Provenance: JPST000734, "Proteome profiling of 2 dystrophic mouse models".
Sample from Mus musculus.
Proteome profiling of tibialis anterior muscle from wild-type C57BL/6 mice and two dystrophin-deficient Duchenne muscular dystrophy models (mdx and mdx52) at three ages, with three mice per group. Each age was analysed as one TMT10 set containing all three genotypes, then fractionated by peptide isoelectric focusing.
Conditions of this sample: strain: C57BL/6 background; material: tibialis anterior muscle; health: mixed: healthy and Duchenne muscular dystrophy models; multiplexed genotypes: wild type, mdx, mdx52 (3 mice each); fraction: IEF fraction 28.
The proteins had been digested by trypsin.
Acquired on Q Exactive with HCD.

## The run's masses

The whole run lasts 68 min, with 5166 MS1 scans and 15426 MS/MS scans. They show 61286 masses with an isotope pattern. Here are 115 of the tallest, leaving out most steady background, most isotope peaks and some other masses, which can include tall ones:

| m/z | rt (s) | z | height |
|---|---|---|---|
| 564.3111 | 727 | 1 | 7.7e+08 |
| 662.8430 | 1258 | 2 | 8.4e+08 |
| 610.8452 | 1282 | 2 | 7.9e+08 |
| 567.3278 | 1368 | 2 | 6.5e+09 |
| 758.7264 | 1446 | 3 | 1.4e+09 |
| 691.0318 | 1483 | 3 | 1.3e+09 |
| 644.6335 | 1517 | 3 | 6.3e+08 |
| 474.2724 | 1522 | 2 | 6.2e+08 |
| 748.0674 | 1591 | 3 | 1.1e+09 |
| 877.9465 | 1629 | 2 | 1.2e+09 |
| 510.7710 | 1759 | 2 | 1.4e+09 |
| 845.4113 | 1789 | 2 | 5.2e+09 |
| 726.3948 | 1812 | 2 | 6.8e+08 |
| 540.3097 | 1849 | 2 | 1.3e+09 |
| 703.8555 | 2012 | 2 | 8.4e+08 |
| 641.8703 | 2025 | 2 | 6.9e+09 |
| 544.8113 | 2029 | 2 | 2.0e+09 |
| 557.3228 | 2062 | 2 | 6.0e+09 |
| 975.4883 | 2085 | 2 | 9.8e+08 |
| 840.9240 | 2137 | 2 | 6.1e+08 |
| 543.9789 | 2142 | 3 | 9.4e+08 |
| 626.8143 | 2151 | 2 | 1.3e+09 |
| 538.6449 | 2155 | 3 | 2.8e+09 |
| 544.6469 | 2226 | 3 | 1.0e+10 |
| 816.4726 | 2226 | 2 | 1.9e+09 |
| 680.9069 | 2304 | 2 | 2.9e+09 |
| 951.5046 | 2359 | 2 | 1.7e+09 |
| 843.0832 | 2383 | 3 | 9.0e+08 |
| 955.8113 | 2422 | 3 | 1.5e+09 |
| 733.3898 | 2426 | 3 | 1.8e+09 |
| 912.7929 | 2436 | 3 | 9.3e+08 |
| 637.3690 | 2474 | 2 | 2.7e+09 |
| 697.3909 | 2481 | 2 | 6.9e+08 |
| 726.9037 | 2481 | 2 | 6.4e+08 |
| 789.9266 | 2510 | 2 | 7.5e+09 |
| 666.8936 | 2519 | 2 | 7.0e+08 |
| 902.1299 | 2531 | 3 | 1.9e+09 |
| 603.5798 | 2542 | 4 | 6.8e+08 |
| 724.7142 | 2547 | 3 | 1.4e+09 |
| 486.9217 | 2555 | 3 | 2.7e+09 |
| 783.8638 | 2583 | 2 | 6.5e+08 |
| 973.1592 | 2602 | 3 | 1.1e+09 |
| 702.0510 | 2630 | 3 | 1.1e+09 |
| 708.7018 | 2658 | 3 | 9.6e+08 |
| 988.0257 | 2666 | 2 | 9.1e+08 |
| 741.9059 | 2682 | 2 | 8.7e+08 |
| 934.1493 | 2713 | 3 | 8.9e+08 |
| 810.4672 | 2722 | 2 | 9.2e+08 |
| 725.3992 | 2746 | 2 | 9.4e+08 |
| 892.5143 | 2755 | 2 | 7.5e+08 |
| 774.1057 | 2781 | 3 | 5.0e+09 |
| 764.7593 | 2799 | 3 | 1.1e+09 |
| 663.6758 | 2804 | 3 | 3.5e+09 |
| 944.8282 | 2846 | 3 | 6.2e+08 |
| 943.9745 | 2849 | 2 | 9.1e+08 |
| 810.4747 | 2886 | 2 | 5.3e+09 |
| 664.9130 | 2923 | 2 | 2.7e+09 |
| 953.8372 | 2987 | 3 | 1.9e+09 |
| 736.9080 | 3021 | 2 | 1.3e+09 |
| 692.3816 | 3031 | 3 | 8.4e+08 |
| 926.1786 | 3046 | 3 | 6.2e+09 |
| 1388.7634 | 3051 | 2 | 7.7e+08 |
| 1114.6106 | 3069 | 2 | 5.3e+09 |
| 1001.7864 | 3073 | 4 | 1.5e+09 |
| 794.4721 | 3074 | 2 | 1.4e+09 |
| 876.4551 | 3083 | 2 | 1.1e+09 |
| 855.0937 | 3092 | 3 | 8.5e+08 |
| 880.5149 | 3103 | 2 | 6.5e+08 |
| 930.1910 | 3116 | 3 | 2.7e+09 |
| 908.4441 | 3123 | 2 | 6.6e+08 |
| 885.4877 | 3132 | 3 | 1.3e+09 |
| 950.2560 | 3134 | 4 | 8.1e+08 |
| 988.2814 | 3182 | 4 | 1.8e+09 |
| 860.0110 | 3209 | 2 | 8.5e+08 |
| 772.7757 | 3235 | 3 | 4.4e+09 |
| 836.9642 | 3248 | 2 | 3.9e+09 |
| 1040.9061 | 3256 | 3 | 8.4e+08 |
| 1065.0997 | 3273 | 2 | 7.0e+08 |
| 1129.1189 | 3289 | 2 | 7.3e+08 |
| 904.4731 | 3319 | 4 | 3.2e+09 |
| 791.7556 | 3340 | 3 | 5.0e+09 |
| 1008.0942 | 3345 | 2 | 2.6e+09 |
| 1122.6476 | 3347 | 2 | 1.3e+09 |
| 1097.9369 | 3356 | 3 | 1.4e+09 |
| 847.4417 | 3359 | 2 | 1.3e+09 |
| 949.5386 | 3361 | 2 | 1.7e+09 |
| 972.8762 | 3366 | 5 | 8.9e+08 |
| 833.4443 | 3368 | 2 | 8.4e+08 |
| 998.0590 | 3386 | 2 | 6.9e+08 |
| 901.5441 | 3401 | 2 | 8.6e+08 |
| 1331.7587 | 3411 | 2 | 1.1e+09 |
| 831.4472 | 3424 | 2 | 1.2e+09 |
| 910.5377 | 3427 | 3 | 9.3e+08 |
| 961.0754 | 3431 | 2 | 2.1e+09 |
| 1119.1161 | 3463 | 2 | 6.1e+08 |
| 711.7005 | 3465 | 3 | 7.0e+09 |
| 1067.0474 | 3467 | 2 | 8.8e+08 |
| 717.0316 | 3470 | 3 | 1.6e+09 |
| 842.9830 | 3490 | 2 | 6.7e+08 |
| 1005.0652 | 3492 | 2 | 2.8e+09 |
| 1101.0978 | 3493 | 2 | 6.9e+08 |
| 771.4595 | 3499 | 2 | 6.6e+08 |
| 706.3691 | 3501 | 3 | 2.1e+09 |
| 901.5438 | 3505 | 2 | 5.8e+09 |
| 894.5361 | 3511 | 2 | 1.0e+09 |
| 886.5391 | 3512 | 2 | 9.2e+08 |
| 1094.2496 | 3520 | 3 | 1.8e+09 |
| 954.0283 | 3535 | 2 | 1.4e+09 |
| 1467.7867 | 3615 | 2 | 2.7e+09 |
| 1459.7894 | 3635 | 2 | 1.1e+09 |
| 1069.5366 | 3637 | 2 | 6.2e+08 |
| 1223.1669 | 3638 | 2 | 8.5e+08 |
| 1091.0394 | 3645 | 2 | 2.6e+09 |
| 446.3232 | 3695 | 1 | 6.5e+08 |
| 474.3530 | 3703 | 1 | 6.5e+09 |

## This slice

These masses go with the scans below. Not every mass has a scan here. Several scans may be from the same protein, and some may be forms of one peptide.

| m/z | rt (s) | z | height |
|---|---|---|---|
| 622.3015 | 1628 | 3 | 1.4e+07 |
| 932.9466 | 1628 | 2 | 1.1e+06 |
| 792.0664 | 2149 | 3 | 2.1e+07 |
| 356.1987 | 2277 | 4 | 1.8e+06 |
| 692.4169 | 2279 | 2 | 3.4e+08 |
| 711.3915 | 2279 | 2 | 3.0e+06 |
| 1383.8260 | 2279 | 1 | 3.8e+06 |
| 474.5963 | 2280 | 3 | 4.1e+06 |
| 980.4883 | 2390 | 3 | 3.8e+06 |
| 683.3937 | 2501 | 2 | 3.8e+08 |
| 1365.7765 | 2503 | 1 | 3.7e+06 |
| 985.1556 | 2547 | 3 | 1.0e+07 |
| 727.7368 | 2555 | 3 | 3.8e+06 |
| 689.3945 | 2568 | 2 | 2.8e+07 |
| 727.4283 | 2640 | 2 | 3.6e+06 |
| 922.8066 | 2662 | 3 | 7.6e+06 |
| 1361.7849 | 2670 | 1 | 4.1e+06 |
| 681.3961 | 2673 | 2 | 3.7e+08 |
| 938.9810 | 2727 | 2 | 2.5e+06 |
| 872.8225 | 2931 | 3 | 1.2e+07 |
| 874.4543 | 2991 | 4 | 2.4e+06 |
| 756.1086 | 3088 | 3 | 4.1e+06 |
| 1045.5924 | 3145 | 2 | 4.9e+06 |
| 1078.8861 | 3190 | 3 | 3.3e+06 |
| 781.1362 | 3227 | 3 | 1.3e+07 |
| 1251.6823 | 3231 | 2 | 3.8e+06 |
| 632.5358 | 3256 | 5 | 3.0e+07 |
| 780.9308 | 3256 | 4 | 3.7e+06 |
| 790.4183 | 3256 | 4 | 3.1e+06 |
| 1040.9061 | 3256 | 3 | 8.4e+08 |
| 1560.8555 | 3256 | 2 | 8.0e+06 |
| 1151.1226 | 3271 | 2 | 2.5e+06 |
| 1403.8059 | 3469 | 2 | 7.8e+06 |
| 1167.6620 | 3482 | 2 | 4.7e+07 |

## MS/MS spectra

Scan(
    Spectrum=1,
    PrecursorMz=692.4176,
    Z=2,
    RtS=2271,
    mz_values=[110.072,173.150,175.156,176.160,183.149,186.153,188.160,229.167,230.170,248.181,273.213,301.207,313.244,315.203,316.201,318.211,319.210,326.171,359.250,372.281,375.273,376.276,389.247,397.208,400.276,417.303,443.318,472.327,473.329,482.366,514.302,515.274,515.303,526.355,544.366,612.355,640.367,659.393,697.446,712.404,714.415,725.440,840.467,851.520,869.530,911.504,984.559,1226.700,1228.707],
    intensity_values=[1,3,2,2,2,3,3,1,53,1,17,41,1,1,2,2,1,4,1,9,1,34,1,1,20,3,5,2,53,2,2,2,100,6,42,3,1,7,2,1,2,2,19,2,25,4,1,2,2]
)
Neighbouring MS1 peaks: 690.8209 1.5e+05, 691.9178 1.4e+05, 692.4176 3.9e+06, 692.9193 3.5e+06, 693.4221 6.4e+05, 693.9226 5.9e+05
Hits:
#1 [TMT6plex]-AVDPIDAPK[TMT6plex] (high, 99%)
Source protein: Titin (Ttn, A2ASS6)
Fragment annotation: y1 = 376.276 | y2 = 473.329 | y3 = 544.366 | y4 = 659.393 | y6 = 869.530 | y7 = 984.559 | b1 = 301.207 | b2 = 400.276 | b3 = 515.303 | b4 = 612.355 | b5 = 725.440 | b6 = 840.467 | b7 = 911.504 | y1-NH3 = 359.250 | y3-H2O = 526.355 | y6-H2O = 851.520 | a1 = 273.213 | a2 = 372.281 | a5 = 697.446 | internal DPI = 326.171 | internal PIDA = 397.208 | cleaved tag = 230.170

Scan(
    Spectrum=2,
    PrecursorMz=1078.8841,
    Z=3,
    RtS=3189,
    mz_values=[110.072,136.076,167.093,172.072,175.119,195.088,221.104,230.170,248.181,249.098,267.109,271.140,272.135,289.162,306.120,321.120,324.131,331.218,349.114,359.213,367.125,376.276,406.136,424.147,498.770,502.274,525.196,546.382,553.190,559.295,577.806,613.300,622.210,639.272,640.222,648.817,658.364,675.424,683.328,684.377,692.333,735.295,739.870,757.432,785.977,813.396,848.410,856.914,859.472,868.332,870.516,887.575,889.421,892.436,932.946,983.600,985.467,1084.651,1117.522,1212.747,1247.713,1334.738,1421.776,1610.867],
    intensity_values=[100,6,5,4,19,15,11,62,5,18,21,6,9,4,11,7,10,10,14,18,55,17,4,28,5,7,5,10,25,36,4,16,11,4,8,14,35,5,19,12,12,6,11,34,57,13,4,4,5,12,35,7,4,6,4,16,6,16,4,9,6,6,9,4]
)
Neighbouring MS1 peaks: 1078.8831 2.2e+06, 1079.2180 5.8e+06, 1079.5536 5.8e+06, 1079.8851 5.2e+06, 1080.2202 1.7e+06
Hits:
#1 [TMT6plex]-EHGESLDK[Succinyl]ASIESTSSYTLLVVGNVNR (fairly high, 85%)
#2 anything else (very low, 15%)
Source protein: Titin (Ttn, A2ASS6)
Fragment annotation: y1 = 175.119 | y2 = 289.162 | y4 = 502.274 | y5 = 559.295 | y6 = 658.364 | y7 = 757.432 | y8 = 870.516 | y9 = 983.600 | y10 = 1084.651 | y11 = 1247.713 | y12 = 1334.738 | y13 = 1421.776 | b1 = 359.213 | b8++ = 613.300 | b9++ = 648.817 | b10++ = 692.333 | b12++ = 813.396 | b13++ = 856.914 | y2-NH3 = 272.135 | b10-H2O++ = 683.328 | b11-H2O++ = 739.870 | b16-H2O++ = 985.467 | b18-H2O++ = 1117.522 | a1 = 331.218 | internal HG-CO = 167.093 | internal GN = 172.072 | internal HG = 195.088 | internal VGN = 271.140 | internal HGE-H2O = 306.120 | internal HGE = 324.131 | immonium H = 110.072 | immonium Y = 136.076 | cleaved tag = 230.170

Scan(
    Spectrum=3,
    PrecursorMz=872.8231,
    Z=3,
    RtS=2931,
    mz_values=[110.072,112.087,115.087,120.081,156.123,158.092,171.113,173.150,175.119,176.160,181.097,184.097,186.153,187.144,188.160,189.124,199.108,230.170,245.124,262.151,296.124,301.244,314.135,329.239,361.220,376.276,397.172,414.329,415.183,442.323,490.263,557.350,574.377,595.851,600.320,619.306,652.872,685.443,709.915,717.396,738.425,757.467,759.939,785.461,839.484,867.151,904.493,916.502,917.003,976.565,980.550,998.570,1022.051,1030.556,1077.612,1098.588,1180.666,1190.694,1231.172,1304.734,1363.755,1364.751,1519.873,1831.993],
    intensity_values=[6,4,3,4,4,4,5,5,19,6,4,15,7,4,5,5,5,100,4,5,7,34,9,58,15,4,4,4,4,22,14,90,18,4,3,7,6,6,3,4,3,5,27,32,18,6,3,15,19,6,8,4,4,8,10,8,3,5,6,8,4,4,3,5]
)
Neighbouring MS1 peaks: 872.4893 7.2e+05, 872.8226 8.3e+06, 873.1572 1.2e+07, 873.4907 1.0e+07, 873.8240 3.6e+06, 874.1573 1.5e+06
Hits:
#1 [TMT6plex]-VIDK[Succinyl]PTDTLNITK[TMT6plex]EEVSR (fairly high, 90%)
Source protein: Titin (Ttn, A2ASS6)
Fragment annotation: y1 = 175.119 | y2 = 262.151 | y3 = 361.220 | y4 = 490.263 | y5 = 619.306 | y6 = 976.565 | y7 = 1077.612 | y8 = 1190.694 | y8++ = 595.851 | y9 = 1304.734 | y9++ = 652.872 | y11++ = 759.939 | y14 = 1831.993 | y14++ = 916.502 | y15++ = 1030.556 | b1 = 329.239 | b2 = 442.323 | b3 = 557.350 | b4 = 785.461 | b7 = 1098.588 | b8++ = 600.320 | y1-NH3 = 158.092 | y2-NH3 = 245.124 | y15-NH3++ = 1022.051 | a1 = 301.244 | a2 = 414.329 | a4 = 757.467 | precursor-NH3+++ = 867.151 | internal PT-CO = 171.113 | internal PT-H2O = 181.097 | internal PT = 199.108 | internal PTD-H2O = 296.124 | internal PTD = 314.135 | internal PTDT = 415.183 | internal TK[TMT6plex]EE = 717.396 | immonium R-NH3 = 112.087 | cleaved tag = 230.170 | y14++ iso1 = 917.003

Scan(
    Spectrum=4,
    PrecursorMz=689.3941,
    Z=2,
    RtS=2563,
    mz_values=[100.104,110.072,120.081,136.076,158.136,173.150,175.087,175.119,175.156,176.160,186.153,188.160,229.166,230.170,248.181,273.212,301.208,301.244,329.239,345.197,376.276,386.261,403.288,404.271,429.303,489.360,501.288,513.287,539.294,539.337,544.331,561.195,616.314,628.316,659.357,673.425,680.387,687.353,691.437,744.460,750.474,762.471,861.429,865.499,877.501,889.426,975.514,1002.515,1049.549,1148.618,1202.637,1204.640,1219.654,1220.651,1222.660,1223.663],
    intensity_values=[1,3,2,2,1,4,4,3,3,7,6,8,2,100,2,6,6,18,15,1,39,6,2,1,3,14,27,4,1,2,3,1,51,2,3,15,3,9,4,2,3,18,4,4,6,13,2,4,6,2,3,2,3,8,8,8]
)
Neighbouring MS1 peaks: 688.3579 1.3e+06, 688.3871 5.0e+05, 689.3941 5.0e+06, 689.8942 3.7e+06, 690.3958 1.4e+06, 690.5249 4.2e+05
Hits:
#1 [TMT6plex]-VGDDAW[Oxidation]IK[TMT6plex] (fairly high, 90%)
Source protein: Titin (Ttn, A2ASS6)
Fragment annotation: y1 = 376.276 | y2 = 489.360 | y3 = 691.437 | y4 = 762.471 | y5 = 877.501 | y7 = 1049.549 | b1 = 329.239 | b2 = 386.261 | b3 = 501.288 | b4 = 616.314 | b5 = 687.353 | b6 = 889.426 | b7 = 1002.515 | y3-H2O = 673.425 | y4-H2O = 744.460 | a1 = 301.244 | a5 = 659.357 | a6 = 861.429 | precursor-H2O++ = 680.387 | cleaved tag = 230.170

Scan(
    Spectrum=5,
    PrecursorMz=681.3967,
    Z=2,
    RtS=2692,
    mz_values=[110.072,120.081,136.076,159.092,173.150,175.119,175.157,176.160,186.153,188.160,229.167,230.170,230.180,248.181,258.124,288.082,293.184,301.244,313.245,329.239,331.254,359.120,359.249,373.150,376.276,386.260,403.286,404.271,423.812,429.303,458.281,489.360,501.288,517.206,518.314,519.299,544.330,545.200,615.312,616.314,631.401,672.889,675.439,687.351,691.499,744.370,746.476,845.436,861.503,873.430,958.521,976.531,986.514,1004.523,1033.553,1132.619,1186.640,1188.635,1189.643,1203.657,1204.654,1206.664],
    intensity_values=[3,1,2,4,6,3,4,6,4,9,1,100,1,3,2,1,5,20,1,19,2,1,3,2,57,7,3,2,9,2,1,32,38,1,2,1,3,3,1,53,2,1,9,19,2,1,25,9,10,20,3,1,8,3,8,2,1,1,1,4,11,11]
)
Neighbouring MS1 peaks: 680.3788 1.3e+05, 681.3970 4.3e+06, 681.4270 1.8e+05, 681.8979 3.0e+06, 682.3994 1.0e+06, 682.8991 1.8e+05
Compared with scan 4, the neutral mass is about 15.99 Da lighter. The peaks in common include scan 4's b1, b2, b3, b4, b5, y1 and y2. Moved by the same mass: that scan's b6 to 873.430, b7 to 986.514, y3 to 675.439, y4 to 746.476, y5 to 861.503.
Hits:
#1 [TMT6plex]-VGDDAWIK[TMT6plex] (high, 99%)
Source protein: Titin (Ttn, A2ASS6)
Fragment annotation: y1 = 376.276 | y2 = 489.360 | y3 = 675.439 | y4 = 746.476 | y5 = 861.503 | y6 = 976.531 | y7 = 1033.553 | b1 = 329.239 | b2 = 386.260 | b3 = 501.288 | b4 = 616.314 | b5 = 687.351 | b6 = 873.430 | b7 = 986.514 | y1-NH3 = 359.249 | y6-H2O = 958.521 | a1 = 301.244 | a6 = 845.436 | internal AW = 258.124 | internal GDD = 288.082 | internal GDDA = 359.120 | internal DAW = 373.150 | immonium W = 159.092 | cleaved tag = 230.170

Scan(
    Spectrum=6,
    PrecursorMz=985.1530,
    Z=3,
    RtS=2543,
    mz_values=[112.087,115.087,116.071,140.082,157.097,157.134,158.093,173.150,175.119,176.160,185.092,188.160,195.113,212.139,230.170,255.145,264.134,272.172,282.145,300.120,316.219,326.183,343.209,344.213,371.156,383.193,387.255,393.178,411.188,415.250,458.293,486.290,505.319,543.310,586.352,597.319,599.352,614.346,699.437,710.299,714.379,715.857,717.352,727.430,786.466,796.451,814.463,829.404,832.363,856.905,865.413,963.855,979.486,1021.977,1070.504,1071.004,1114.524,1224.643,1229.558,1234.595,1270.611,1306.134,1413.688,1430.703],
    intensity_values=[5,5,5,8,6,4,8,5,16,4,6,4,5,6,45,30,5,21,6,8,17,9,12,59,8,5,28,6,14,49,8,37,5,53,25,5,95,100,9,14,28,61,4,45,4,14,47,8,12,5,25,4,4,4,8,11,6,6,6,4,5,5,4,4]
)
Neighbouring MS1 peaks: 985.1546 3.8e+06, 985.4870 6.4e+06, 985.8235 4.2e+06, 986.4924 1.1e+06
Hits:
#1 [TMT6plex]-NAAGAISPPSEPSDAITC[Carbamidomethyl]RDDLE[Methyl]APR (fairly high, 85%)
#2 anything else (very low, 15%)
Source protein: Titin (Ttn, A2ASS6)
Fragment annotation: y1 = 175.119 | y2 = 272.172 | y3 = 343.209 | y5 = 599.352 | y6 = 714.379 | y7 = 829.404 | y12 = 1430.703 | y12++ = 715.857 | y15++ = 865.413 | y18++ = 1021.977 | y19++ = 1070.504 | b1 = 344.213 | b2 = 415.250 | b3 = 486.290 | b4 = 543.310 | b5 = 614.346 | b6 = 727.430 | b7 = 814.463 | b11 = 1224.643 | b22++ = 1234.595 | b23++ = 1306.134 | y1-NH3 = 158.093 | y2-NH3 = 255.145 | y3-NH3 = 326.183 | y10-NH3 = 1229.558 | y12-NH3 = 1413.688 | y15-NH3++ = 856.905 | b5-NH3 = 597.319 | b7-H2O = 796.451 | a1 = 316.219 | a2 = 387.255 | a3 = 458.293 | a5 = 586.352 | a6 = 699.437 | a7 = 786.466 | precursor-NH3+++ = 979.486 | internal SP-CO = 157.097 | internal SP = 185.092 | internal PP = 195.113 | internal SPP-H2O = 264.134 | internal SPP = 282.145 | internal PSD = 300.120 | internal PSDA = 371.156 | internal PPSE = 411.188 | immonium R-NH3 = 112.087 | cleaved tag = 230.170 | y19++ iso1 = 1071.004

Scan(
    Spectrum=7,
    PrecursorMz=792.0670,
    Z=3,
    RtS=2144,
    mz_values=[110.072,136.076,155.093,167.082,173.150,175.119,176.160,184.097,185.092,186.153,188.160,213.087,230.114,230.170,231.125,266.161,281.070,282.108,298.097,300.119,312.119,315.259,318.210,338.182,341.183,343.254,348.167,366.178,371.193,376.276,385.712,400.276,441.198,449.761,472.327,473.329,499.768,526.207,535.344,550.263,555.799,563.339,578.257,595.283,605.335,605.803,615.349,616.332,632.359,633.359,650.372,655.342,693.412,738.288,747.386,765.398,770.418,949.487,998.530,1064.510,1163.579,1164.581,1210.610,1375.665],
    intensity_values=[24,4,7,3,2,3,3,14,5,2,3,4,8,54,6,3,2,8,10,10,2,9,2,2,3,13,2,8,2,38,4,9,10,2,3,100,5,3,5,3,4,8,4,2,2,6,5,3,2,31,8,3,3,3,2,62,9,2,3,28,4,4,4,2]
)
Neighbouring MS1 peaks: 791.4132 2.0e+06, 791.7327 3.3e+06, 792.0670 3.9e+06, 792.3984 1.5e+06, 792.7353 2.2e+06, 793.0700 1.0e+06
Hits:
#1 [TMT6plex]-IGYSDPSDVPDK[Succinyl]HC[Carbamidomethyl]PK[TMT6plex] via the M+1 peak (fairly high, 90%)
Source protein: Titin (Ttn, A2ASS6)
Fragment annotation: y1 = 376.276 | y2 = 473.329 | y3 = 633.359 | y4 = 770.418 | y4++ = 385.712 | y5 = 998.530 | y5++ = 499.768 | y7 = 1210.610 | y7++ = 605.803 | y8++ = 655.342 | b1 = 343.254 | b2 = 400.276 | b3 = 563.339 | b4 = 650.372 | b5 = 765.398 | b7 = 949.487 | b8 = 1064.510 | b9 = 1163.579 | b11 = 1375.665 | y3-H2O = 615.349 | y3-NH3 = 616.332 | b4-H2O = 632.359 | b5-H2O = 747.386 | a1 = 315.259 | a3 = 535.344 | internal PS-H2O = 167.082 | internal PS = 185.092 | internal DP = 213.087 | internal SDP-H2O = 282.108 | internal HC[Carbamidomethyl] = 298.097 | internal SDP = 300.119 | internal K[Succinyl]H-CO = 338.182 | internal K[Succinyl]H = 366.178 | internal PDK[Succinyl] = 441.198 | internal K[Succinyl]HC[Carbamidomethyl] = 526.207 | internal PDK[Succinyl]H = 578.257 | internal PDK[Succinyl]HC[Carbamidomethyl] = 738.288 | immonium H = 110.072 | immonium Y = 136.076 | cleaved tag = 230.170 | b9 iso1 = 1164.581

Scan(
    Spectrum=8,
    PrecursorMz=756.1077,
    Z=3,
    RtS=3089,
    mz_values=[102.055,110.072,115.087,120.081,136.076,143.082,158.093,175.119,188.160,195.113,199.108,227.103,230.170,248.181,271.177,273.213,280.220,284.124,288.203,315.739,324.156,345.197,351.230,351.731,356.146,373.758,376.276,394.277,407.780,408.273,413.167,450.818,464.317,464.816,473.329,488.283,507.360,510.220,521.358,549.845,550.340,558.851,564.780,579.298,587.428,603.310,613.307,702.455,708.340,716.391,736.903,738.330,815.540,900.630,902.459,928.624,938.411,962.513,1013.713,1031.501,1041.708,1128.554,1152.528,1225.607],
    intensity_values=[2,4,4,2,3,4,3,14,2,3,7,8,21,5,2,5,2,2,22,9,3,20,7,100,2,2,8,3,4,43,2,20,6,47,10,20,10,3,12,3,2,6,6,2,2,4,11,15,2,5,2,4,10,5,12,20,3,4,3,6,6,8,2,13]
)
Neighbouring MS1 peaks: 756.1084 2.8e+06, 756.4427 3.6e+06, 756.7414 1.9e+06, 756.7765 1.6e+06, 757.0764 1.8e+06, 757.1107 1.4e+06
Hits:
#1 [TMT6plex]-K[TMT6plex]DILIPPEGELDAELR (high, 99%)
Source protein: Titin (Ttn, A2ASS6)
Fragment annotation: y1 = 175.119 | y2 = 288.203 | y4 = 488.283 | y5 = 603.310 | y6 = 716.391 | y8 = 902.459 | y9 = 1031.501 | y10 = 1128.554 | y10++ = 564.780 | y11 = 1225.607 | y11++ = 613.307 | b1 = 587.428 | b2 = 702.455 | b2++ = 351.731 | b3 = 815.540 | b3++ = 408.273 | b4 = 928.624 | b4++ = 464.816 | b5 = 1041.708 | b5++ = 521.358 | y1-NH3 = 158.093 | y2-NH3 = 271.177 | a4 = 900.630 | a5 = 1013.713 | internal PP = 195.113 | internal PE-CO = 199.108 | internal PE = 227.103 | internal PEG = 284.124 | internal PPE = 324.156 | internal PEGE = 413.167 | internal PPEGE = 510.220 | immonium E = 102.055 | cleaved tag = 230.170

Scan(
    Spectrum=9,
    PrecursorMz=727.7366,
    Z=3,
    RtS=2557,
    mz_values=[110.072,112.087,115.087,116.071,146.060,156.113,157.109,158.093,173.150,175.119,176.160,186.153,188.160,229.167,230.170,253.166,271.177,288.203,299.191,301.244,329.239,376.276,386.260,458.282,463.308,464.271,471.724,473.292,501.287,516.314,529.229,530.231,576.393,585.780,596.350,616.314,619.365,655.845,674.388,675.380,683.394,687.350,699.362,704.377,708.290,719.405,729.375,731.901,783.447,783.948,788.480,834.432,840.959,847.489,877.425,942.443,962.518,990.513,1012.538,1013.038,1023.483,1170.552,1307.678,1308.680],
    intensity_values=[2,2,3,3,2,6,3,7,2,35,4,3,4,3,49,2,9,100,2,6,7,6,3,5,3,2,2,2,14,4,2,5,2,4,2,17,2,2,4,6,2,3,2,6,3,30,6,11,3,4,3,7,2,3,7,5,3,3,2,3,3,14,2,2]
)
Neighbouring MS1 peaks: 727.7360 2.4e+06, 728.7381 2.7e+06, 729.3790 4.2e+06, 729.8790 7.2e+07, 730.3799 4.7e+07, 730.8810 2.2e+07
Compared with scan 5, this peptide measures about 819.41 Da heavier. Shared peaks include scan 5's b1, b2, b3, b4 and b5.
Hits:
#1 [TMT6plex]-VGDDAW[Trp->Kynurenin]IK[TMT6plex]DTTGTALR (fairly high, 90%)
Source protein: Titin (Ttn, A2ASS6)
Fragment annotation: y1 = 175.119 | y2 = 288.203 | y7 = 719.405 | y8 = 834.432 | y9++ = 596.350 | y12++ = 783.447 | y13++ = 840.959 | b1 = 329.239 | b2 = 386.260 | b3 = 501.287 | b4 = 616.314 | b5 = 687.350 | b6 = 877.425 | b7 = 990.513 | b8++ = 674.388 | b9++ = 731.901 | y1-H2O = 157.109 | y1-NH3 = 158.093 | y2-NH3 = 271.177 | a1 = 301.244 | a3 = 473.292 | a7 = 962.518 | immonium R-NH3 = 112.087 | cleaved tag = 230.170 | y12++ iso1 = 783.948

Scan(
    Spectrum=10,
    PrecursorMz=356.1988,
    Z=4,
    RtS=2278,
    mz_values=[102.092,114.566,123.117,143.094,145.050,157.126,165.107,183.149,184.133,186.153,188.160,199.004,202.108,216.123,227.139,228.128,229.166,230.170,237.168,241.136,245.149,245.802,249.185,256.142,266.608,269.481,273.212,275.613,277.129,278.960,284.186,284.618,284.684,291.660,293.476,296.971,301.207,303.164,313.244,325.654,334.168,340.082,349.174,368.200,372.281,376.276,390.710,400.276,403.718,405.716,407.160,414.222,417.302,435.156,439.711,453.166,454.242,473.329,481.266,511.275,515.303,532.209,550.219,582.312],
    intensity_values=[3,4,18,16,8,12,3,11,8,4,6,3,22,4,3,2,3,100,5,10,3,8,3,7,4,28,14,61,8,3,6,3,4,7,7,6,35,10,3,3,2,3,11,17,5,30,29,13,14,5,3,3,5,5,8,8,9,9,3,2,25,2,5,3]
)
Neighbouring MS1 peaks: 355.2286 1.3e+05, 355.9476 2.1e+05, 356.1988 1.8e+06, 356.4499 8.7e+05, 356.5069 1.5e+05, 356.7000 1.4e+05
Hits: unassigned

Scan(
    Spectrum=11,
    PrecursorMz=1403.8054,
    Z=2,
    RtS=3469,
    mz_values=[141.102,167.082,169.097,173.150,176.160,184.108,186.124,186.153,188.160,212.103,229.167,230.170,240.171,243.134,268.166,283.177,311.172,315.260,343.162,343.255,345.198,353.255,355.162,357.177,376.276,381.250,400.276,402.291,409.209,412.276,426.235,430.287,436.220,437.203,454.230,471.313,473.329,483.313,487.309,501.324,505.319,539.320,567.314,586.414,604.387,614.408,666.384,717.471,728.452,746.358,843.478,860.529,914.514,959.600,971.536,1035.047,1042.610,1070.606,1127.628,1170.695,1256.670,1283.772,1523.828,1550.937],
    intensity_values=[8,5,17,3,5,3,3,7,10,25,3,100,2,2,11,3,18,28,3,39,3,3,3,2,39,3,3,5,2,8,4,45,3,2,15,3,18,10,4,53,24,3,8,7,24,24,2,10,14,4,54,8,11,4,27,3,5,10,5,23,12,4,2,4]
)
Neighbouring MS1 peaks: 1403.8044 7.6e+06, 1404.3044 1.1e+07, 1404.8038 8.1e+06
Hits:
#1 [TMT6plex]-ISAINDAGVGEPAVIPNVE[Methyl]IVEK[TMT6plex] (fairly high, 90%)
Source protein: Titin (Ttn, A2ASS6)
Fragment annotation: y1 = 376.276 | y2 = 505.319 | y3 = 604.387 | y4 = 717.471 | y5 = 860.529 | y6 = 959.600 | y8 = 1170.695 | y9 = 1283.772 | y12 = 1550.937 | b1 = 343.255 | b2 = 430.287 | b3 = 501.324 | b4 = 614.408 | b5 = 728.452 | b6 = 843.478 | b7 = 914.514 | b8 = 971.536 | b9 = 1070.606 | b10 = 1127.628 | b11 = 1256.670 | b14 = 1523.828 | y2-H2O = 487.309 | b2-H2O = 412.276 | b3-H2O = 483.313 | a1 = 315.260 | a2 = 402.291 | a3 = 473.329 | a4 = 586.414 | a9 = 1042.610 | internal PA-CO = 141.102 | internal PA = 169.097 | internal PN-CO = 184.108 | internal PN = 212.103 | internal VE[Methyl] = 243.134 | internal PAV = 268.166 | internal PNV = 311.172 | internal IND = 343.162 | internal GEPA = 355.162 | internal NVE[Methyl] = 357.177 | internal PAVI = 381.250 | internal PNVE[Methyl] = 454.230 | internal PNVE[Methyl]I = 567.314 | internal PNVE[Methyl]IV = 666.384 | cleaved tag = 230.170

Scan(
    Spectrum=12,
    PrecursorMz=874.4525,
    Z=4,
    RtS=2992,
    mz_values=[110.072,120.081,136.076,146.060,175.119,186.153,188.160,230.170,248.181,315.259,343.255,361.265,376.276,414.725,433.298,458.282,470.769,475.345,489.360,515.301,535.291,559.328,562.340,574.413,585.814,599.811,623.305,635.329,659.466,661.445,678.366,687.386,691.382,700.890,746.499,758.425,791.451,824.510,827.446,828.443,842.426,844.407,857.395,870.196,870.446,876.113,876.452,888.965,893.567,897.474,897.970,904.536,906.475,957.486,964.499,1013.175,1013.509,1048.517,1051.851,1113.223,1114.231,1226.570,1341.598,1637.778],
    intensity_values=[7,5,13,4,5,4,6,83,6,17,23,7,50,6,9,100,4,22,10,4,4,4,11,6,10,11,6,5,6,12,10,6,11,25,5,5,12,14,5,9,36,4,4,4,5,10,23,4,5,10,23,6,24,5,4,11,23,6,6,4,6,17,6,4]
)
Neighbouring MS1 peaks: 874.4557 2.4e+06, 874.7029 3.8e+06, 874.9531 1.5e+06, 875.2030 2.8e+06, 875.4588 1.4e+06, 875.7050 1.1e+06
Hits:
#1 [TMT6plex]-IDGYIISYREEDQPADRW[Trp->Kynurenin]TEYSVVK[TMT6plex] (fairly high, 85%)
#2 anything else (very low, 15%)
Source protein: Titin (Ttn, A2ASS6)
Fragment annotation: y1 = 376.276 | y2 = 475.345 | y3 = 574.413 | y4 = 661.445 | y5 = 824.510 | y9++ = 700.890 | y13++ = 906.475 | y23+++ = 1013.175 | b1 = 343.255 | b2 = 458.282 | b3 = 515.301 | b4 = 678.366 | b5 = 791.451 | b6 = 904.536 | b12++ = 842.426 | y13-H2O++ = 897.474 | y13-NH3++ = 897.970 | a1 = 315.259 | precursor-NH3++++ = 870.196 | immonium Y = 136.076 | cleaved tag = 230.170 | precursor-NH3++++ iso1 = 870.446 | y23+++ iso1 = 1013.509

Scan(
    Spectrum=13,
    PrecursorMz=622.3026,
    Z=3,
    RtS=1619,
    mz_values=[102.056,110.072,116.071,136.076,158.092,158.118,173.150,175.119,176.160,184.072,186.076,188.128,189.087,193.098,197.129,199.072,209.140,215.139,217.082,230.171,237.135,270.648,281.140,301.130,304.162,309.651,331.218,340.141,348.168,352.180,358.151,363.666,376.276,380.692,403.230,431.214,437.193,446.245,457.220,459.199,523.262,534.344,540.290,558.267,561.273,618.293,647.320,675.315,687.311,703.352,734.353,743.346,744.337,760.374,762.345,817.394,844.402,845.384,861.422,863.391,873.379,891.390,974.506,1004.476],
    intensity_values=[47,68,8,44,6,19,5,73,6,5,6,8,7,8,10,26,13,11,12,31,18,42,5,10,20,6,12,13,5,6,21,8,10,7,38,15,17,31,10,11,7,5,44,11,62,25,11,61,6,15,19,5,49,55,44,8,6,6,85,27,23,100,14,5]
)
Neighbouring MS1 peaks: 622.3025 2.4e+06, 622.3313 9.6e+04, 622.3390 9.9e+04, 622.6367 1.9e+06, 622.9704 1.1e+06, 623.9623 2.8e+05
Hits:
#1 [TMT6plex]-TDDGGSEITGYHVER (high, 99%)
Source protein: Titin (Ttn, A2ASS6)
Fragment annotation: y1 = 175.119 | y2 = 304.162 | y3 = 403.230 | y4 = 540.290 | y4++ = 270.648 | y5 = 703.352 | y5++ = 352.180 | y6 = 760.374 | y6++ = 380.692 | y7 = 861.422 | y7++ = 431.214 | y8 = 974.506 | b1 = 331.218 | b2 = 446.245 | b3 = 561.273 | b4 = 618.293 | b5 = 675.315 | b6 = 762.345 | b7 = 891.390 | b8 = 1004.476 | y1-NH3 = 158.092 | y4-NH3 = 523.262 | y6-NH3 = 743.346 | y7-NH3 = 844.402 | b6-H2O = 744.337 | b7-H2O = 873.379 | a5 = 647.320 | a6 = 734.353 | a7 = 863.391 | internal SE-CO = 189.087 | internal IT-H2O = 197.129 | internal SE-H2O = 199.072 | internal HV-CO = 209.140 | internal IT = 215.139 | internal SE = 217.082 | internal HV = 237.135 | internal YH = 301.130 | internal GYH = 358.151 | internal GYHV = 457.220 | internal TGYH = 459.199 | immonium E = 102.056 | immonium H = 110.072 | immonium Y = 136.076 | cleaved tag = 230.171

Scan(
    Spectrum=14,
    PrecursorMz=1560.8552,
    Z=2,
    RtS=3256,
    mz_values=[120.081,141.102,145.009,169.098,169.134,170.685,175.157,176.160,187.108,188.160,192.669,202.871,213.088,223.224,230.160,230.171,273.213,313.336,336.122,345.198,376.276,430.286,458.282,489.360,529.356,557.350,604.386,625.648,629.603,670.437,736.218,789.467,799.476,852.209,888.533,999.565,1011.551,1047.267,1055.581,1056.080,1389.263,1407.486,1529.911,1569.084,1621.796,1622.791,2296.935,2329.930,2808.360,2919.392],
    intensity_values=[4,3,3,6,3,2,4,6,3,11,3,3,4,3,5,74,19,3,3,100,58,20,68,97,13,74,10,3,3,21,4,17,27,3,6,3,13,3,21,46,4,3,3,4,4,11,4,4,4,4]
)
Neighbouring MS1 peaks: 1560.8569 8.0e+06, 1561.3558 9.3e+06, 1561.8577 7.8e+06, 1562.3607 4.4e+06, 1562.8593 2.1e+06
Hits:
#1 [TMT6plex]-DLVIEPDVRPAFSSYSVQVGQDLK[TMT6plex] (fairly high, 90%)
Source protein: Titin (Ttn, A2ASS6)
Fragment annotation: y1 = 376.276 | y2 = 489.360 | y3 = 604.386 | y5 = 789.467 | y6 = 888.533 | y17++ = 1055.581 | b1 = 345.198 | b2 = 458.282 | b3 = 557.350 | b4 = 670.437 | b5 = 799.476 | b7 = 1011.551 | y7-NH3 = 999.565 | a2 = 430.286 | a3 = 529.356 | internal PA-CO = 141.102 | internal PA = 169.098 | internal SV = 187.108 | internal PD = 213.088 | immonium F = 120.081 | cleaved tag = 230.171 | y17++ iso1 = 1056.080

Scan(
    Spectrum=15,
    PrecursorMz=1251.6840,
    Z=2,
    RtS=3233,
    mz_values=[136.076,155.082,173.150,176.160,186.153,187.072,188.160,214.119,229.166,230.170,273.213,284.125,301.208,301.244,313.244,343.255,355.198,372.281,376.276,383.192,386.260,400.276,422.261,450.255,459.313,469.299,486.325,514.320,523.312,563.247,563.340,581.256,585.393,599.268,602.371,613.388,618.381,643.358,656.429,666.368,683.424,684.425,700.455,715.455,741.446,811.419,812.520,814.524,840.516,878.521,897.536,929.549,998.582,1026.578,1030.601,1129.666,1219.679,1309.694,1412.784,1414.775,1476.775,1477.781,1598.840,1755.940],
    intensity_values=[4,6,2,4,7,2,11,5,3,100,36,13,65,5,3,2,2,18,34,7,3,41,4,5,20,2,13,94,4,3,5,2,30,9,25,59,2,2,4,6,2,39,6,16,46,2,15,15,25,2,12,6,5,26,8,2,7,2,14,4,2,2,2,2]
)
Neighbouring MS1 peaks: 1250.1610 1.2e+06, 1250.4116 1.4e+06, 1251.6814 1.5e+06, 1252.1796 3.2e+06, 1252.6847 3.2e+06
Hits:
#1 [TMT6plex]-AVNVAGVGEPGEVTDVIE[Methyl]M[Oxidation]K[TMT6plex] (fairly high, 90%)
Source protein: Titin (Ttn, A2ASS6)
Fragment annotation: y1 = 376.276 | y2 = 523.312 | y3 = 666.368 | y5 = 878.521 | y11 = 1476.775 | b1 = 301.208 | b2 = 400.276 | b3 = 514.320 | b4 = 613.388 | b5 = 684.425 | b6 = 741.446 | b7 = 840.516 | b8 = 897.536 | b9 = 1026.578 | b12 = 1309.694 | y2-CH4SO = 459.313 | y3-CH4SO = 602.371 | y4-CH4SO = 715.455 | y5-CH4SO = 814.524 | y6-CH4SO = 929.549 | y7-CH4SO = 1030.601 | y8-CH4SO = 1129.666 | y11-CH4SO = 1412.784 | y13-CH4SO = 1598.840 | a1 = 273.213 | a2 = 372.281 | a3 = 486.325 | a4 = 585.393 | a5 = 656.429 | a7 = 812.520 | a9 = 998.582 | precursor-CH4SO++ = 1219.679 | internal PG = 155.082 | internal GE = 187.072 | internal VN = 214.119 | internal GEP = 284.125 | internal VGEP = 383.192 | internal PGEVTD = 599.268 | cleaved tag = 230.170 | y11 iso1 = 1477.781

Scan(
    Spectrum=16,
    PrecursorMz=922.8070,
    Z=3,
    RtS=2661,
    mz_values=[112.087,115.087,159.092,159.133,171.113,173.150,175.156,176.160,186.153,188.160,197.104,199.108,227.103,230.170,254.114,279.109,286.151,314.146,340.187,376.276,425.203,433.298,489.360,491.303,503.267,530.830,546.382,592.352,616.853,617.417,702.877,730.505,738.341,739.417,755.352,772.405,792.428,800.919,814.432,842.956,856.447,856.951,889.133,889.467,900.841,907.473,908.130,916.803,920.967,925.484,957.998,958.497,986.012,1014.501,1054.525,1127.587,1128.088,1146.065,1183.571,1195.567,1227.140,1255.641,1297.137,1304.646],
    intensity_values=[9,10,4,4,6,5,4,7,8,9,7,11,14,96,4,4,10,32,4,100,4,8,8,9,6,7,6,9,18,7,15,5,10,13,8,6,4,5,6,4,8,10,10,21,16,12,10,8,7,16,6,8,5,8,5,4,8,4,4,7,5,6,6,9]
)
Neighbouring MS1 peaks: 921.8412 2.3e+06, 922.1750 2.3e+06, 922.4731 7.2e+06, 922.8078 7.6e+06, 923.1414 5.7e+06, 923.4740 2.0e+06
Hits:
#1 [TMT6plex]-GRPTPEITWSK[Succinyl]EEGEFTDK[TMT6plex] via the M+1 peak (low, 40%)
#2 anything else (low, 60%)
Source protein: Titin (Ttn, A2ASS6), if the peptide is right
Fragment annotation: y1 = 376.276 | y2 = 491.303 | y3 = 592.352 | y4 = 739.417 | y6 = 925.484 | y7 = 1054.525 | y8 = 1183.571 | b12++ = 856.447 | b13++ = 920.967 | b18++ = 1195.567 | y6-H2O = 907.473 | precursor-NH3+++ = 916.803 | internal PEI = 340.187 | internal PTPE = 425.203 | immonium R-NH3 = 112.087 | immonium W = 159.092 | cleaved tag = 230.170 | b12++ iso1 = 856.951

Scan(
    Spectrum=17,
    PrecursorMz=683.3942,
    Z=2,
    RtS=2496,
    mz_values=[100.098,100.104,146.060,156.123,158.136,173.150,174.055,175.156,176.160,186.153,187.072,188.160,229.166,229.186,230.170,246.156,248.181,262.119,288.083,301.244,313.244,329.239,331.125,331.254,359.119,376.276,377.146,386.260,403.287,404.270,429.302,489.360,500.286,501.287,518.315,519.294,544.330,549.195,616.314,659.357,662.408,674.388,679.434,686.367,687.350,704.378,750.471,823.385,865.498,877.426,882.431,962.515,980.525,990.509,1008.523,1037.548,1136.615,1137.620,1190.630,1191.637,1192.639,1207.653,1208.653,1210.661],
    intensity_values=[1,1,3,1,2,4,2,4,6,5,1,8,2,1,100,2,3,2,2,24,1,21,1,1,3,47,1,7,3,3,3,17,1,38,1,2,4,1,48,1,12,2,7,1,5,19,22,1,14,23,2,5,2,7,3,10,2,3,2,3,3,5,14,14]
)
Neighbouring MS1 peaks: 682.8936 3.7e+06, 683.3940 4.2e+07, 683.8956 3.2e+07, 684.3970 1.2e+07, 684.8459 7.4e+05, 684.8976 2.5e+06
Relative to scan 5, the neutral mass is about 3.99 Da heavier. The peaks in common include that scan's b1, b2, b3, b4, b5, y1 and y2. Shifted by that mass: scan 5's b6 to 877.426, b7 to 990.509, y3 to 679.434, y4 to 750.471, y5 to 865.498.
Hits:
#1 [TMT6plex]-VGDDAW[Trp->Kynurenin]IK[TMT6plex] (fairly high, 90%)
Source protein: Titin (Ttn, A2ASS6)
Fragment annotation: y1 = 376.276 | y2 = 489.360 | y3 = 679.434 | y4 = 750.471 | y5 = 865.498 | y6 = 980.525 | y7 = 1037.548 | b1 = 329.239 | b2 = 386.260 | b3 = 501.287 | b4 = 616.314 | b5 = 687.350 | b6 = 877.426 | b7 = 990.509 | y3-NH3 = 662.408 | y6-H2O = 962.515 | a1 = 301.244 | a5 = 659.357 | precursor-H2O++ = 674.388 | internal DA = 187.072 | internal AW[Trp->Kynurenin] = 262.119 | internal GDD = 288.083 | internal GDDA = 359.119 | internal DAW[Trp->Kynurenin] = 377.146 | cleaved tag = 230.170

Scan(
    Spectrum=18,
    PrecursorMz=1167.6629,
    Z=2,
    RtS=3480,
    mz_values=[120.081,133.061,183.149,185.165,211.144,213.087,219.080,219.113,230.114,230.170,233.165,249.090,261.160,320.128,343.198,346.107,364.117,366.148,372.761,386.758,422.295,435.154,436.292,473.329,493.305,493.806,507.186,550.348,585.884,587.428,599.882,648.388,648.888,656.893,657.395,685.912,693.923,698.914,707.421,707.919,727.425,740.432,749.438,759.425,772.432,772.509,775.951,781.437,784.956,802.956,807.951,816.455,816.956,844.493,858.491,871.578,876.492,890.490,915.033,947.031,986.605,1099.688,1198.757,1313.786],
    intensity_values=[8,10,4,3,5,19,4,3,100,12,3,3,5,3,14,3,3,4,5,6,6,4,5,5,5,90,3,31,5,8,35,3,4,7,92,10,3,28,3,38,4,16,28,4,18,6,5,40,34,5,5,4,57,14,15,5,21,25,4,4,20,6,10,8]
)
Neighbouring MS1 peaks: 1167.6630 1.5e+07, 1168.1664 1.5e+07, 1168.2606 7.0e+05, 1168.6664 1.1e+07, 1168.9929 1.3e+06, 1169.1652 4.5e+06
Hits:
#1 [TMT6plex]-K[TMT6plex]GQVDLVDTM[Oxidation]AFLVIPN (high, 99%)
Source protein: Titin (Ttn, A2ASS6)
Fragment annotation: y1 = 133.061 | y2 = 230.114 | y3 = 343.198 | b1 = 587.428 | b3 = 772.509 | b4 = 871.578 | b5 = 986.605 | b6 = 1099.688 | b7 = 1198.757 | b8 = 1313.786 | b8++ = 657.395 | b9++ = 707.919 | b10++ = 781.437 | b11++ = 816.956 | b12++ = 890.490 | b13++ = 947.031 | y2-NH3 = 213.087 | b8-H2O++ = 648.388 | b8-NH3++ = 648.888 | b9-H2O++ = 698.914 | b10-H2O++ = 772.432 | b11-H2O++ = 807.951 | internal IP-CO = 183.149 | internal IP = 211.144 | internal M[Oxidation]A = 219.080 | internal AF = 219.113 | internal FL-CO = 233.165 | internal TM[Oxidation] = 249.090 | internal FL = 261.160 | internal TM[Oxidation]A = 320.128 | internal DTM[Oxidation]-H2O = 346.107 | internal DTM[Oxidation] = 364.117 | internal M[Oxidation]AF = 366.148 | internal DTM[Oxidation]A = 435.154 | immonium F = 120.081 | cleaved tag = 230.170

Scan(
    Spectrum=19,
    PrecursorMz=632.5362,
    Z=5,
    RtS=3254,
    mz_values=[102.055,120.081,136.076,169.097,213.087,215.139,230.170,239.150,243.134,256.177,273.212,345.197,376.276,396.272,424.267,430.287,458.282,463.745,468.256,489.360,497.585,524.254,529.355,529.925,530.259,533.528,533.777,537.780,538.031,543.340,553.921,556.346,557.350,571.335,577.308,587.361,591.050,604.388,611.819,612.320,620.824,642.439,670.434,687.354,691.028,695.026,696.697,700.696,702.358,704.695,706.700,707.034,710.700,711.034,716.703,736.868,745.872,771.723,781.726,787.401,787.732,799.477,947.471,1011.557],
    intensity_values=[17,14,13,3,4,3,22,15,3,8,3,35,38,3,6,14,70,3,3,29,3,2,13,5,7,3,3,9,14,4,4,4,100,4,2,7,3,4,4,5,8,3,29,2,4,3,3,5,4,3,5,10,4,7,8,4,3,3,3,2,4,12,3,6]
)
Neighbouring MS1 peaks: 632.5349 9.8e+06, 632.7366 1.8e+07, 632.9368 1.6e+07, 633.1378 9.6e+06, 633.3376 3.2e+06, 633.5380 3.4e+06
Against scan 14, the neutral mass is about 37.95 Da heavier. Recurring here: that scan's b1, b2, b3, b4, b5, b7, y1 and y2.
Hits:
#1 [TMT6plex]-DLVIEPDVRPAFSSYSVQVGQDLK[TMT6plex] with a calcium ion in place of two protons (+37.947 Da) (unlocalised) (fairly high, 90%)
Source protein: Titin (Ttn, A2ASS6)
Fragment annotation: y1 = 376.276 | y2 = 489.360 | y6++ = 463.745 | y8++ = 577.308 | y9++ = 620.824 | y10++ = 702.358 | y11++ = 745.872 | y17+++ = 716.703 | y19+++ = 787.401 | b1 = 345.197 | b2 = 458.282 | b3 = 557.350 | b4 = 670.434 | b5 = 799.477 | b7 = 1011.557 | y9-H2O++ = 611.819 | y11-H2O++ = 736.868 | a2 = 430.287 | a3 = 529.355 | a4 = 642.439 | internal PA = 169.097 | internal PD = 213.087 | internal IE-CO = 215.139 | internal IE = 243.134 | internal VR = 256.177 | internal VRPA = 424.267 | internal PDVR = 468.256 | immonium E = 102.055 | immonium F = 120.081 | immonium Y = 136.076 | cleaved tag = 230.170 | y9-H2O++ iso1 = 612.320 | y19+++ iso1 = 787.732

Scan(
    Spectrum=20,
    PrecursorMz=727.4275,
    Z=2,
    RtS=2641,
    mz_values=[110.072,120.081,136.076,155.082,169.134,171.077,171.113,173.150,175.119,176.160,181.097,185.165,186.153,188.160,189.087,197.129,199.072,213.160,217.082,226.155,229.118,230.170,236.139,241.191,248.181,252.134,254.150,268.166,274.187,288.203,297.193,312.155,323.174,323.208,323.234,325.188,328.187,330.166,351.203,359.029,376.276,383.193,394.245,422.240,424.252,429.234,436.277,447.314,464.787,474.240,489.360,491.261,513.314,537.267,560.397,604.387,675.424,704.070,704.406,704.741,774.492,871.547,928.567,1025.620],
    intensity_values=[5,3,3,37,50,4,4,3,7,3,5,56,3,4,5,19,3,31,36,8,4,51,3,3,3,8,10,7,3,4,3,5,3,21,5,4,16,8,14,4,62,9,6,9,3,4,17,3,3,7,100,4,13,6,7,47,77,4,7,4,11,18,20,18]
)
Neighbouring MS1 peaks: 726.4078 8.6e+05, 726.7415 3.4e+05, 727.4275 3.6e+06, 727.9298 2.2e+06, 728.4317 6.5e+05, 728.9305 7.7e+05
Hits:
#1 VLDTPGPVADLK[TMT6plex] (high, 99%)
Source protein: Titin (Ttn, A2ASS6)
Fragment annotation: y1 = 376.276 | y2 = 489.360 | y3 = 604.387 | y4 = 675.424 | y5 = 774.492 | y6 = 871.547 | y6++ = 436.277 | y7 = 928.567 | y7++ = 464.787 | y8 = 1025.620 | y8++ = 513.314 | b2 = 213.160 | b3 = 328.187 | b4 = 429.234 | a2 = 185.165 | internal PG = 155.082 | internal PV-CO = 169.134 | internal VA = 171.113 | internal DT-CO = 189.087 | internal PV = 197.129 | internal DT-H2O = 199.072 | internal DT = 217.082 | internal LD = 229.118 | internal PGP = 252.134 | internal GPV = 254.150 | internal PVA = 268.166 | internal LDT-H2O = 312.155 | internal GPVA = 325.188 | internal LDT = 330.166 | internal PGPV = 351.203 | internal PVAD = 383.193 | internal PGPVA = 422.240 | internal PGPVAD = 537.267 | cleaved tag = 230.170

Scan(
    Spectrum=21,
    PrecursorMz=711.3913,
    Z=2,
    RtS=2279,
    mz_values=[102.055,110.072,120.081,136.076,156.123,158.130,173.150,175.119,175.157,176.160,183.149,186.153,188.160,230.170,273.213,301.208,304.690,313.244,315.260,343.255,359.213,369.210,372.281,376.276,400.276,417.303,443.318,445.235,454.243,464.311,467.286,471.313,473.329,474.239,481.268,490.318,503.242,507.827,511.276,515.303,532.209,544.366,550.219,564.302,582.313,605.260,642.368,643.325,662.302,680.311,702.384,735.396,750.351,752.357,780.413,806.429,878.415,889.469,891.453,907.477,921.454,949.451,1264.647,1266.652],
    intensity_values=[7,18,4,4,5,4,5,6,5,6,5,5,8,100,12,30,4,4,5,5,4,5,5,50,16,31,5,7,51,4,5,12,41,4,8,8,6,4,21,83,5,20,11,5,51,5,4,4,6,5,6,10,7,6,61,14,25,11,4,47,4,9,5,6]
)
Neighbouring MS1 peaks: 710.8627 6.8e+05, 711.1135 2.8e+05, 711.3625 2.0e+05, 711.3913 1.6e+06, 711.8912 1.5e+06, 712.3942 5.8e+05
Compared with scan 1, the neutral mass is about 37.95 Da heavier. Recurring here: that scan's b1, b2, b3, y1, y2 and y3. Shifted by that mass: scan 1's b6 to 878.415, b7 to 949.451, y6 to 907.477.
Hits:
#1 [TMT6plex]-AVDPIDAPK[TMT6plex] with a calcium ion in place of two protons (+37.947 Da) (unlocalised) (fairly high, 90%)
Source protein: Titin (Ttn, A2ASS6)
Fragment annotation: y1 = 376.276 | y2 = 473.329 | y3 = 544.366 | y6 = 907.477 | y6++ = 454.243 | b1 = 301.208 | b2 = 400.276 | b3 = 515.303 | b6 = 878.415 | b7 = 949.451 | y4-NH3 = 680.311 | y6-H2O = 889.469 | y6-H2O++ = 445.235 | y7-NH3++ = 503.242 | a1 = 273.213 | a2 = 372.281 | a7 = 921.454 | precursor-H2O++ = 702.384 | internal PID[Cation:Ca]AP = 532.209 | cleaved tag = 230.170

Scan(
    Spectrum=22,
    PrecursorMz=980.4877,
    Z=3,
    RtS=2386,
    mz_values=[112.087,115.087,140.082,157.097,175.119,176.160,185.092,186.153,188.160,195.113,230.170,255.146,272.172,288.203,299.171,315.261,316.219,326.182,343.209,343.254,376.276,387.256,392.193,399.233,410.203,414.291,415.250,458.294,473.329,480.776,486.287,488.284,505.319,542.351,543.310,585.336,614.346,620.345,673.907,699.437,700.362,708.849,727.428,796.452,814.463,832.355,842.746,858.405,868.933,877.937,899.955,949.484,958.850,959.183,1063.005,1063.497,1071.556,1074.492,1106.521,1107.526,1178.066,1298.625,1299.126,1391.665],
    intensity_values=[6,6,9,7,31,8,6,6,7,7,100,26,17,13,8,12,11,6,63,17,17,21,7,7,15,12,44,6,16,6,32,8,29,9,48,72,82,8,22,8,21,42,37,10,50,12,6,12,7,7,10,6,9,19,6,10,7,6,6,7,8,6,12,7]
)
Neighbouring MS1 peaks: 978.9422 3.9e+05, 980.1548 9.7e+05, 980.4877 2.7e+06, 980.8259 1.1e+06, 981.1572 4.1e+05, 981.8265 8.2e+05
Compared with scan 6, this peptide measures about 14.00 Da lighter. The peaks in common include that scan's b3, b4, b5, b6, b7, y1, y2 and y3. Shifted by that mass, divided by the ion's charge: that scan's b23++ to 1299.126, y12++ to 708.849, y15++ to 858.405, y19++ to 1063.497.
Hits:
#1 [TMT6plex]-NAAGAISPPSEPSDAITC[Carbamidomethyl]RDDLEAPR (high, 99%)
Source protein: Titin (Ttn, A2ASS6)
Fragment annotation: y1 = 175.119 | y2 = 272.172 | y3 = 343.209 | y5 = 585.336 | y6 = 700.362 | y12++ = 708.849 | y15++ = 858.405 | y19++ = 1063.497 | y25++ = 1298.625 | b2 = 415.250 | b3 = 486.287 | b4 = 543.310 | b5 = 614.346 | b6 = 727.428 | b7 = 814.463 | b21++ = 1178.066 | b23++ = 1299.126 | y2-NH3 = 255.146 | y3-NH3 = 326.182 | b7-H2O = 796.452 | a1 = 316.219 | a2 = 387.256 | a3 = 458.294 | a6 = 699.437 | internal SP-CO = 157.097 | internal SP = 185.092 | internal PP = 195.113 | immonium R-NH3 = 112.087 | cleaved tag = 230.170

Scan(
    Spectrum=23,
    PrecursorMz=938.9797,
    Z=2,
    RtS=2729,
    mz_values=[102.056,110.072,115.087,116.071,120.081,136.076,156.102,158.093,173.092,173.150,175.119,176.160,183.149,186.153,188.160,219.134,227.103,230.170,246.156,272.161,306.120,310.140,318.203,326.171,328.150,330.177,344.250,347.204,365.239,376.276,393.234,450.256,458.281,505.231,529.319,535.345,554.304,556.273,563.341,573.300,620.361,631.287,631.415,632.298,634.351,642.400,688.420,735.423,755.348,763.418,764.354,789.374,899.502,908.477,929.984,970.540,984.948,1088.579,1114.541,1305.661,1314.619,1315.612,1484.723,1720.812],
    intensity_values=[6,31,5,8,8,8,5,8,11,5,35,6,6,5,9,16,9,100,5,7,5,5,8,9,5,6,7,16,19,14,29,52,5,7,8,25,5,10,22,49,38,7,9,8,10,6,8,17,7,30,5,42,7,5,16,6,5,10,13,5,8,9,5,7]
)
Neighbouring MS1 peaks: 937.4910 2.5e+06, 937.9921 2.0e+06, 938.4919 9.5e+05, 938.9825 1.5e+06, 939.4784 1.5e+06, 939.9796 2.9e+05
Hits:
#1 [TMT6plex]-YGIGE[Methyl]PLDSEPETAR (fairly high, 90%)
Source protein: Titin (Ttn, A2ASS6)
Fragment annotation: y1 = 175.119 | y2 = 246.156 | y3 = 347.204 | y5 = 573.300 | y7 = 789.374 | y10 = 1114.541 | y12 = 1314.619 | y14 = 1484.723 | b1 = 393.234 | b2 = 450.256 | b3 = 563.341 | b4 = 620.361 | b5 = 763.418 | b8 = 1088.579 | y1-NH3 = 158.093 | y3-NH3 = 330.177 | y5-NH3 = 556.273 | a1 = 365.239 | a3 = 535.345 | a5 = 735.423 | internal TA = 173.092 | internal EP = 227.103 | internal PET-H2O = 310.140 | internal PLD = 326.171 | internal PET = 328.150 | immonium E = 102.056 | immonium Y = 136.076 | cleaved tag = 230.170 | y12 iso1 = 1315.612

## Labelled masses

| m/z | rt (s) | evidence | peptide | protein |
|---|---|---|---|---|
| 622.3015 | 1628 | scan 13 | [TMT6plex]-TDDGGSEITGYHVER | Ttn |
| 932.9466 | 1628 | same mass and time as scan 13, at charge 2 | [TMT6plex]-TDDGGSEITGYHVER | Ttn |
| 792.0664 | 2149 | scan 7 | [TMT6plex]-IGYSDPSDVPDK[Succinyl]HC[Carbamidomethyl]PK[TMT6plex] via the M+1 peak | Ttn |
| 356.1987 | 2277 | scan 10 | unknown | - |
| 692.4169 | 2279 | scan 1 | [TMT6plex]-AVDPIDAPK[TMT6plex] | Ttn |
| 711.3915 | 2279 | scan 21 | [TMT6plex]-AVDPIDAPK[TMT6plex] and a calcium ion in place of two protons (+37.947 Da), position not fixed by the fragments | Ttn |
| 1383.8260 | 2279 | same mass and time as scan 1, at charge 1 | [TMT6plex]-AVDPIDAPK[TMT6plex] | Ttn |
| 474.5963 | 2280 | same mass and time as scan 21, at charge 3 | [TMT6plex]-AVDPIDAPK[TMT6plex] with a calcium ion in place of two protons (+37.947 Da); the site is not settled | Ttn |
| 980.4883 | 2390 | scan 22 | [TMT6plex]-NAAGAISPPSEPSDAITC[Carbamidomethyl]RDDLEAPR | Ttn |
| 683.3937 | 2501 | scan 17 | [TMT6plex]-VGDDAW[Trp->Kynurenin]IK[TMT6plex] | Ttn |
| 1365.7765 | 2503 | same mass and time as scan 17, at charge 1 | [TMT6plex]-VGDDAW[Trp->Kynurenin]IK[TMT6plex] | Ttn |
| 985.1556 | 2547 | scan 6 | [TMT6plex]-NAAGAISPPSEPSDAITC[Carbamidomethyl]RDDLE[Methyl]APR | Ttn |
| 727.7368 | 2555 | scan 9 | [TMT6plex]-VGDDAW[Trp->Kynurenin]IK[TMT6plex]DTTGTALR | Ttn |
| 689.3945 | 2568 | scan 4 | [TMT6plex]-VGDDAW[Oxidation]IK[TMT6plex] | Ttn |
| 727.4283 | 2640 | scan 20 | VLDTPGPVADLK[TMT6plex] | Ttn |
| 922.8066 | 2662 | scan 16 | [TMT6plex]-GRPTPEITWSK[Succinyl]EEGEFTDK[TMT6plex] via the M+1 peak (only a guess) | Ttn, if the peptide is right |
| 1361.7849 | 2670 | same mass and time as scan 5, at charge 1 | [TMT6plex]-VGDDAWIK[TMT6plex] | Ttn |
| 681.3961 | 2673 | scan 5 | [TMT6plex]-VGDDAWIK[TMT6plex] | Ttn |
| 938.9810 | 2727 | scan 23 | [TMT6plex]-YGIGE[Methyl]PLDSEPETAR | Ttn |
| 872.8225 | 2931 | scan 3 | [TMT6plex]-VIDK[Succinyl]PTDTLNITK[TMT6plex]EEVSR | Ttn |
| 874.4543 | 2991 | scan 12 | [TMT6plex]-IDGYIISYREEDQPADRW[Trp->Kynurenin]TEYSVVK[TMT6plex] | Ttn |
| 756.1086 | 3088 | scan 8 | [TMT6plex]-K[TMT6plex]DILIPPEGELDAELR | Ttn |
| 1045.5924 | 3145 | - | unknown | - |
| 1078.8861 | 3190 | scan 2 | [TMT6plex]-EHGESLDK[Succinyl]ASIESTSSYTLLVVGNVNR | Ttn |
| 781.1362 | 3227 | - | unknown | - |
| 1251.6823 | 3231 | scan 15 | [TMT6plex]-AVNVAGVGEPGEVTDVIE[Methyl]M[Oxidation]K[TMT6plex] | Ttn |
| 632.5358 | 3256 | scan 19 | [TMT6plex]-DLVIEPDVRPAFSSYSVQVGQDLK[TMT6plex] with a calcium ion in place of two protons (+37.947 Da) (unlocalised) | Ttn |
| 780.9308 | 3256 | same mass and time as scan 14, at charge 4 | [TMT6plex]-DLVIEPDVRPAFSSYSVQVGQDLK[TMT6plex] | Ttn |
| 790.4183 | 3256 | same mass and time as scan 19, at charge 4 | [TMT6plex]-DLVIEPDVRPAFSSYSVQVGQDLK[TMT6plex] with a calcium ion in place of two protons (+37.947 Da); the site is not settled | Ttn |
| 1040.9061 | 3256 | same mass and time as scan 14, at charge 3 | [TMT6plex]-DLVIEPDVRPAFSSYSVQVGQDLK[TMT6plex] | Ttn |
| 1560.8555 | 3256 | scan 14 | [TMT6plex]-DLVIEPDVRPAFSSYSVQVGQDLK[TMT6plex] | Ttn |
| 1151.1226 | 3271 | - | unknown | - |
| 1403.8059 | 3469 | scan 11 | [TMT6plex]-ISAINDAGVGEPAVIPNVE[Methyl]IVEK[TMT6plex] | Ttn |
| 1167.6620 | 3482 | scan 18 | [TMT6plex]-K[TMT6plex]GQVDLVDTM[Oxidation]AFLVIPN | Ttn |

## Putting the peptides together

- Scans 1, 2, 3, 4, 5, 6, 7, 8, 9, 11, 12, 13, 14, 15, 17, 18, 19, 20, 21, 22 and 23: 16 peptides of Titin (Ttn, A2ASS6). These scans cover residues 16463-16471, 17227-17244, 18086-18100, 18286-18305, 20440-20456, 20484-20495, 20619-20643, 21459-21489, 22385-22399, 22503-22518, 22537-22559, 23224-23249, 23686-23712 and 25014-25037 of its 35213 residues. Scan 16 may belong here too.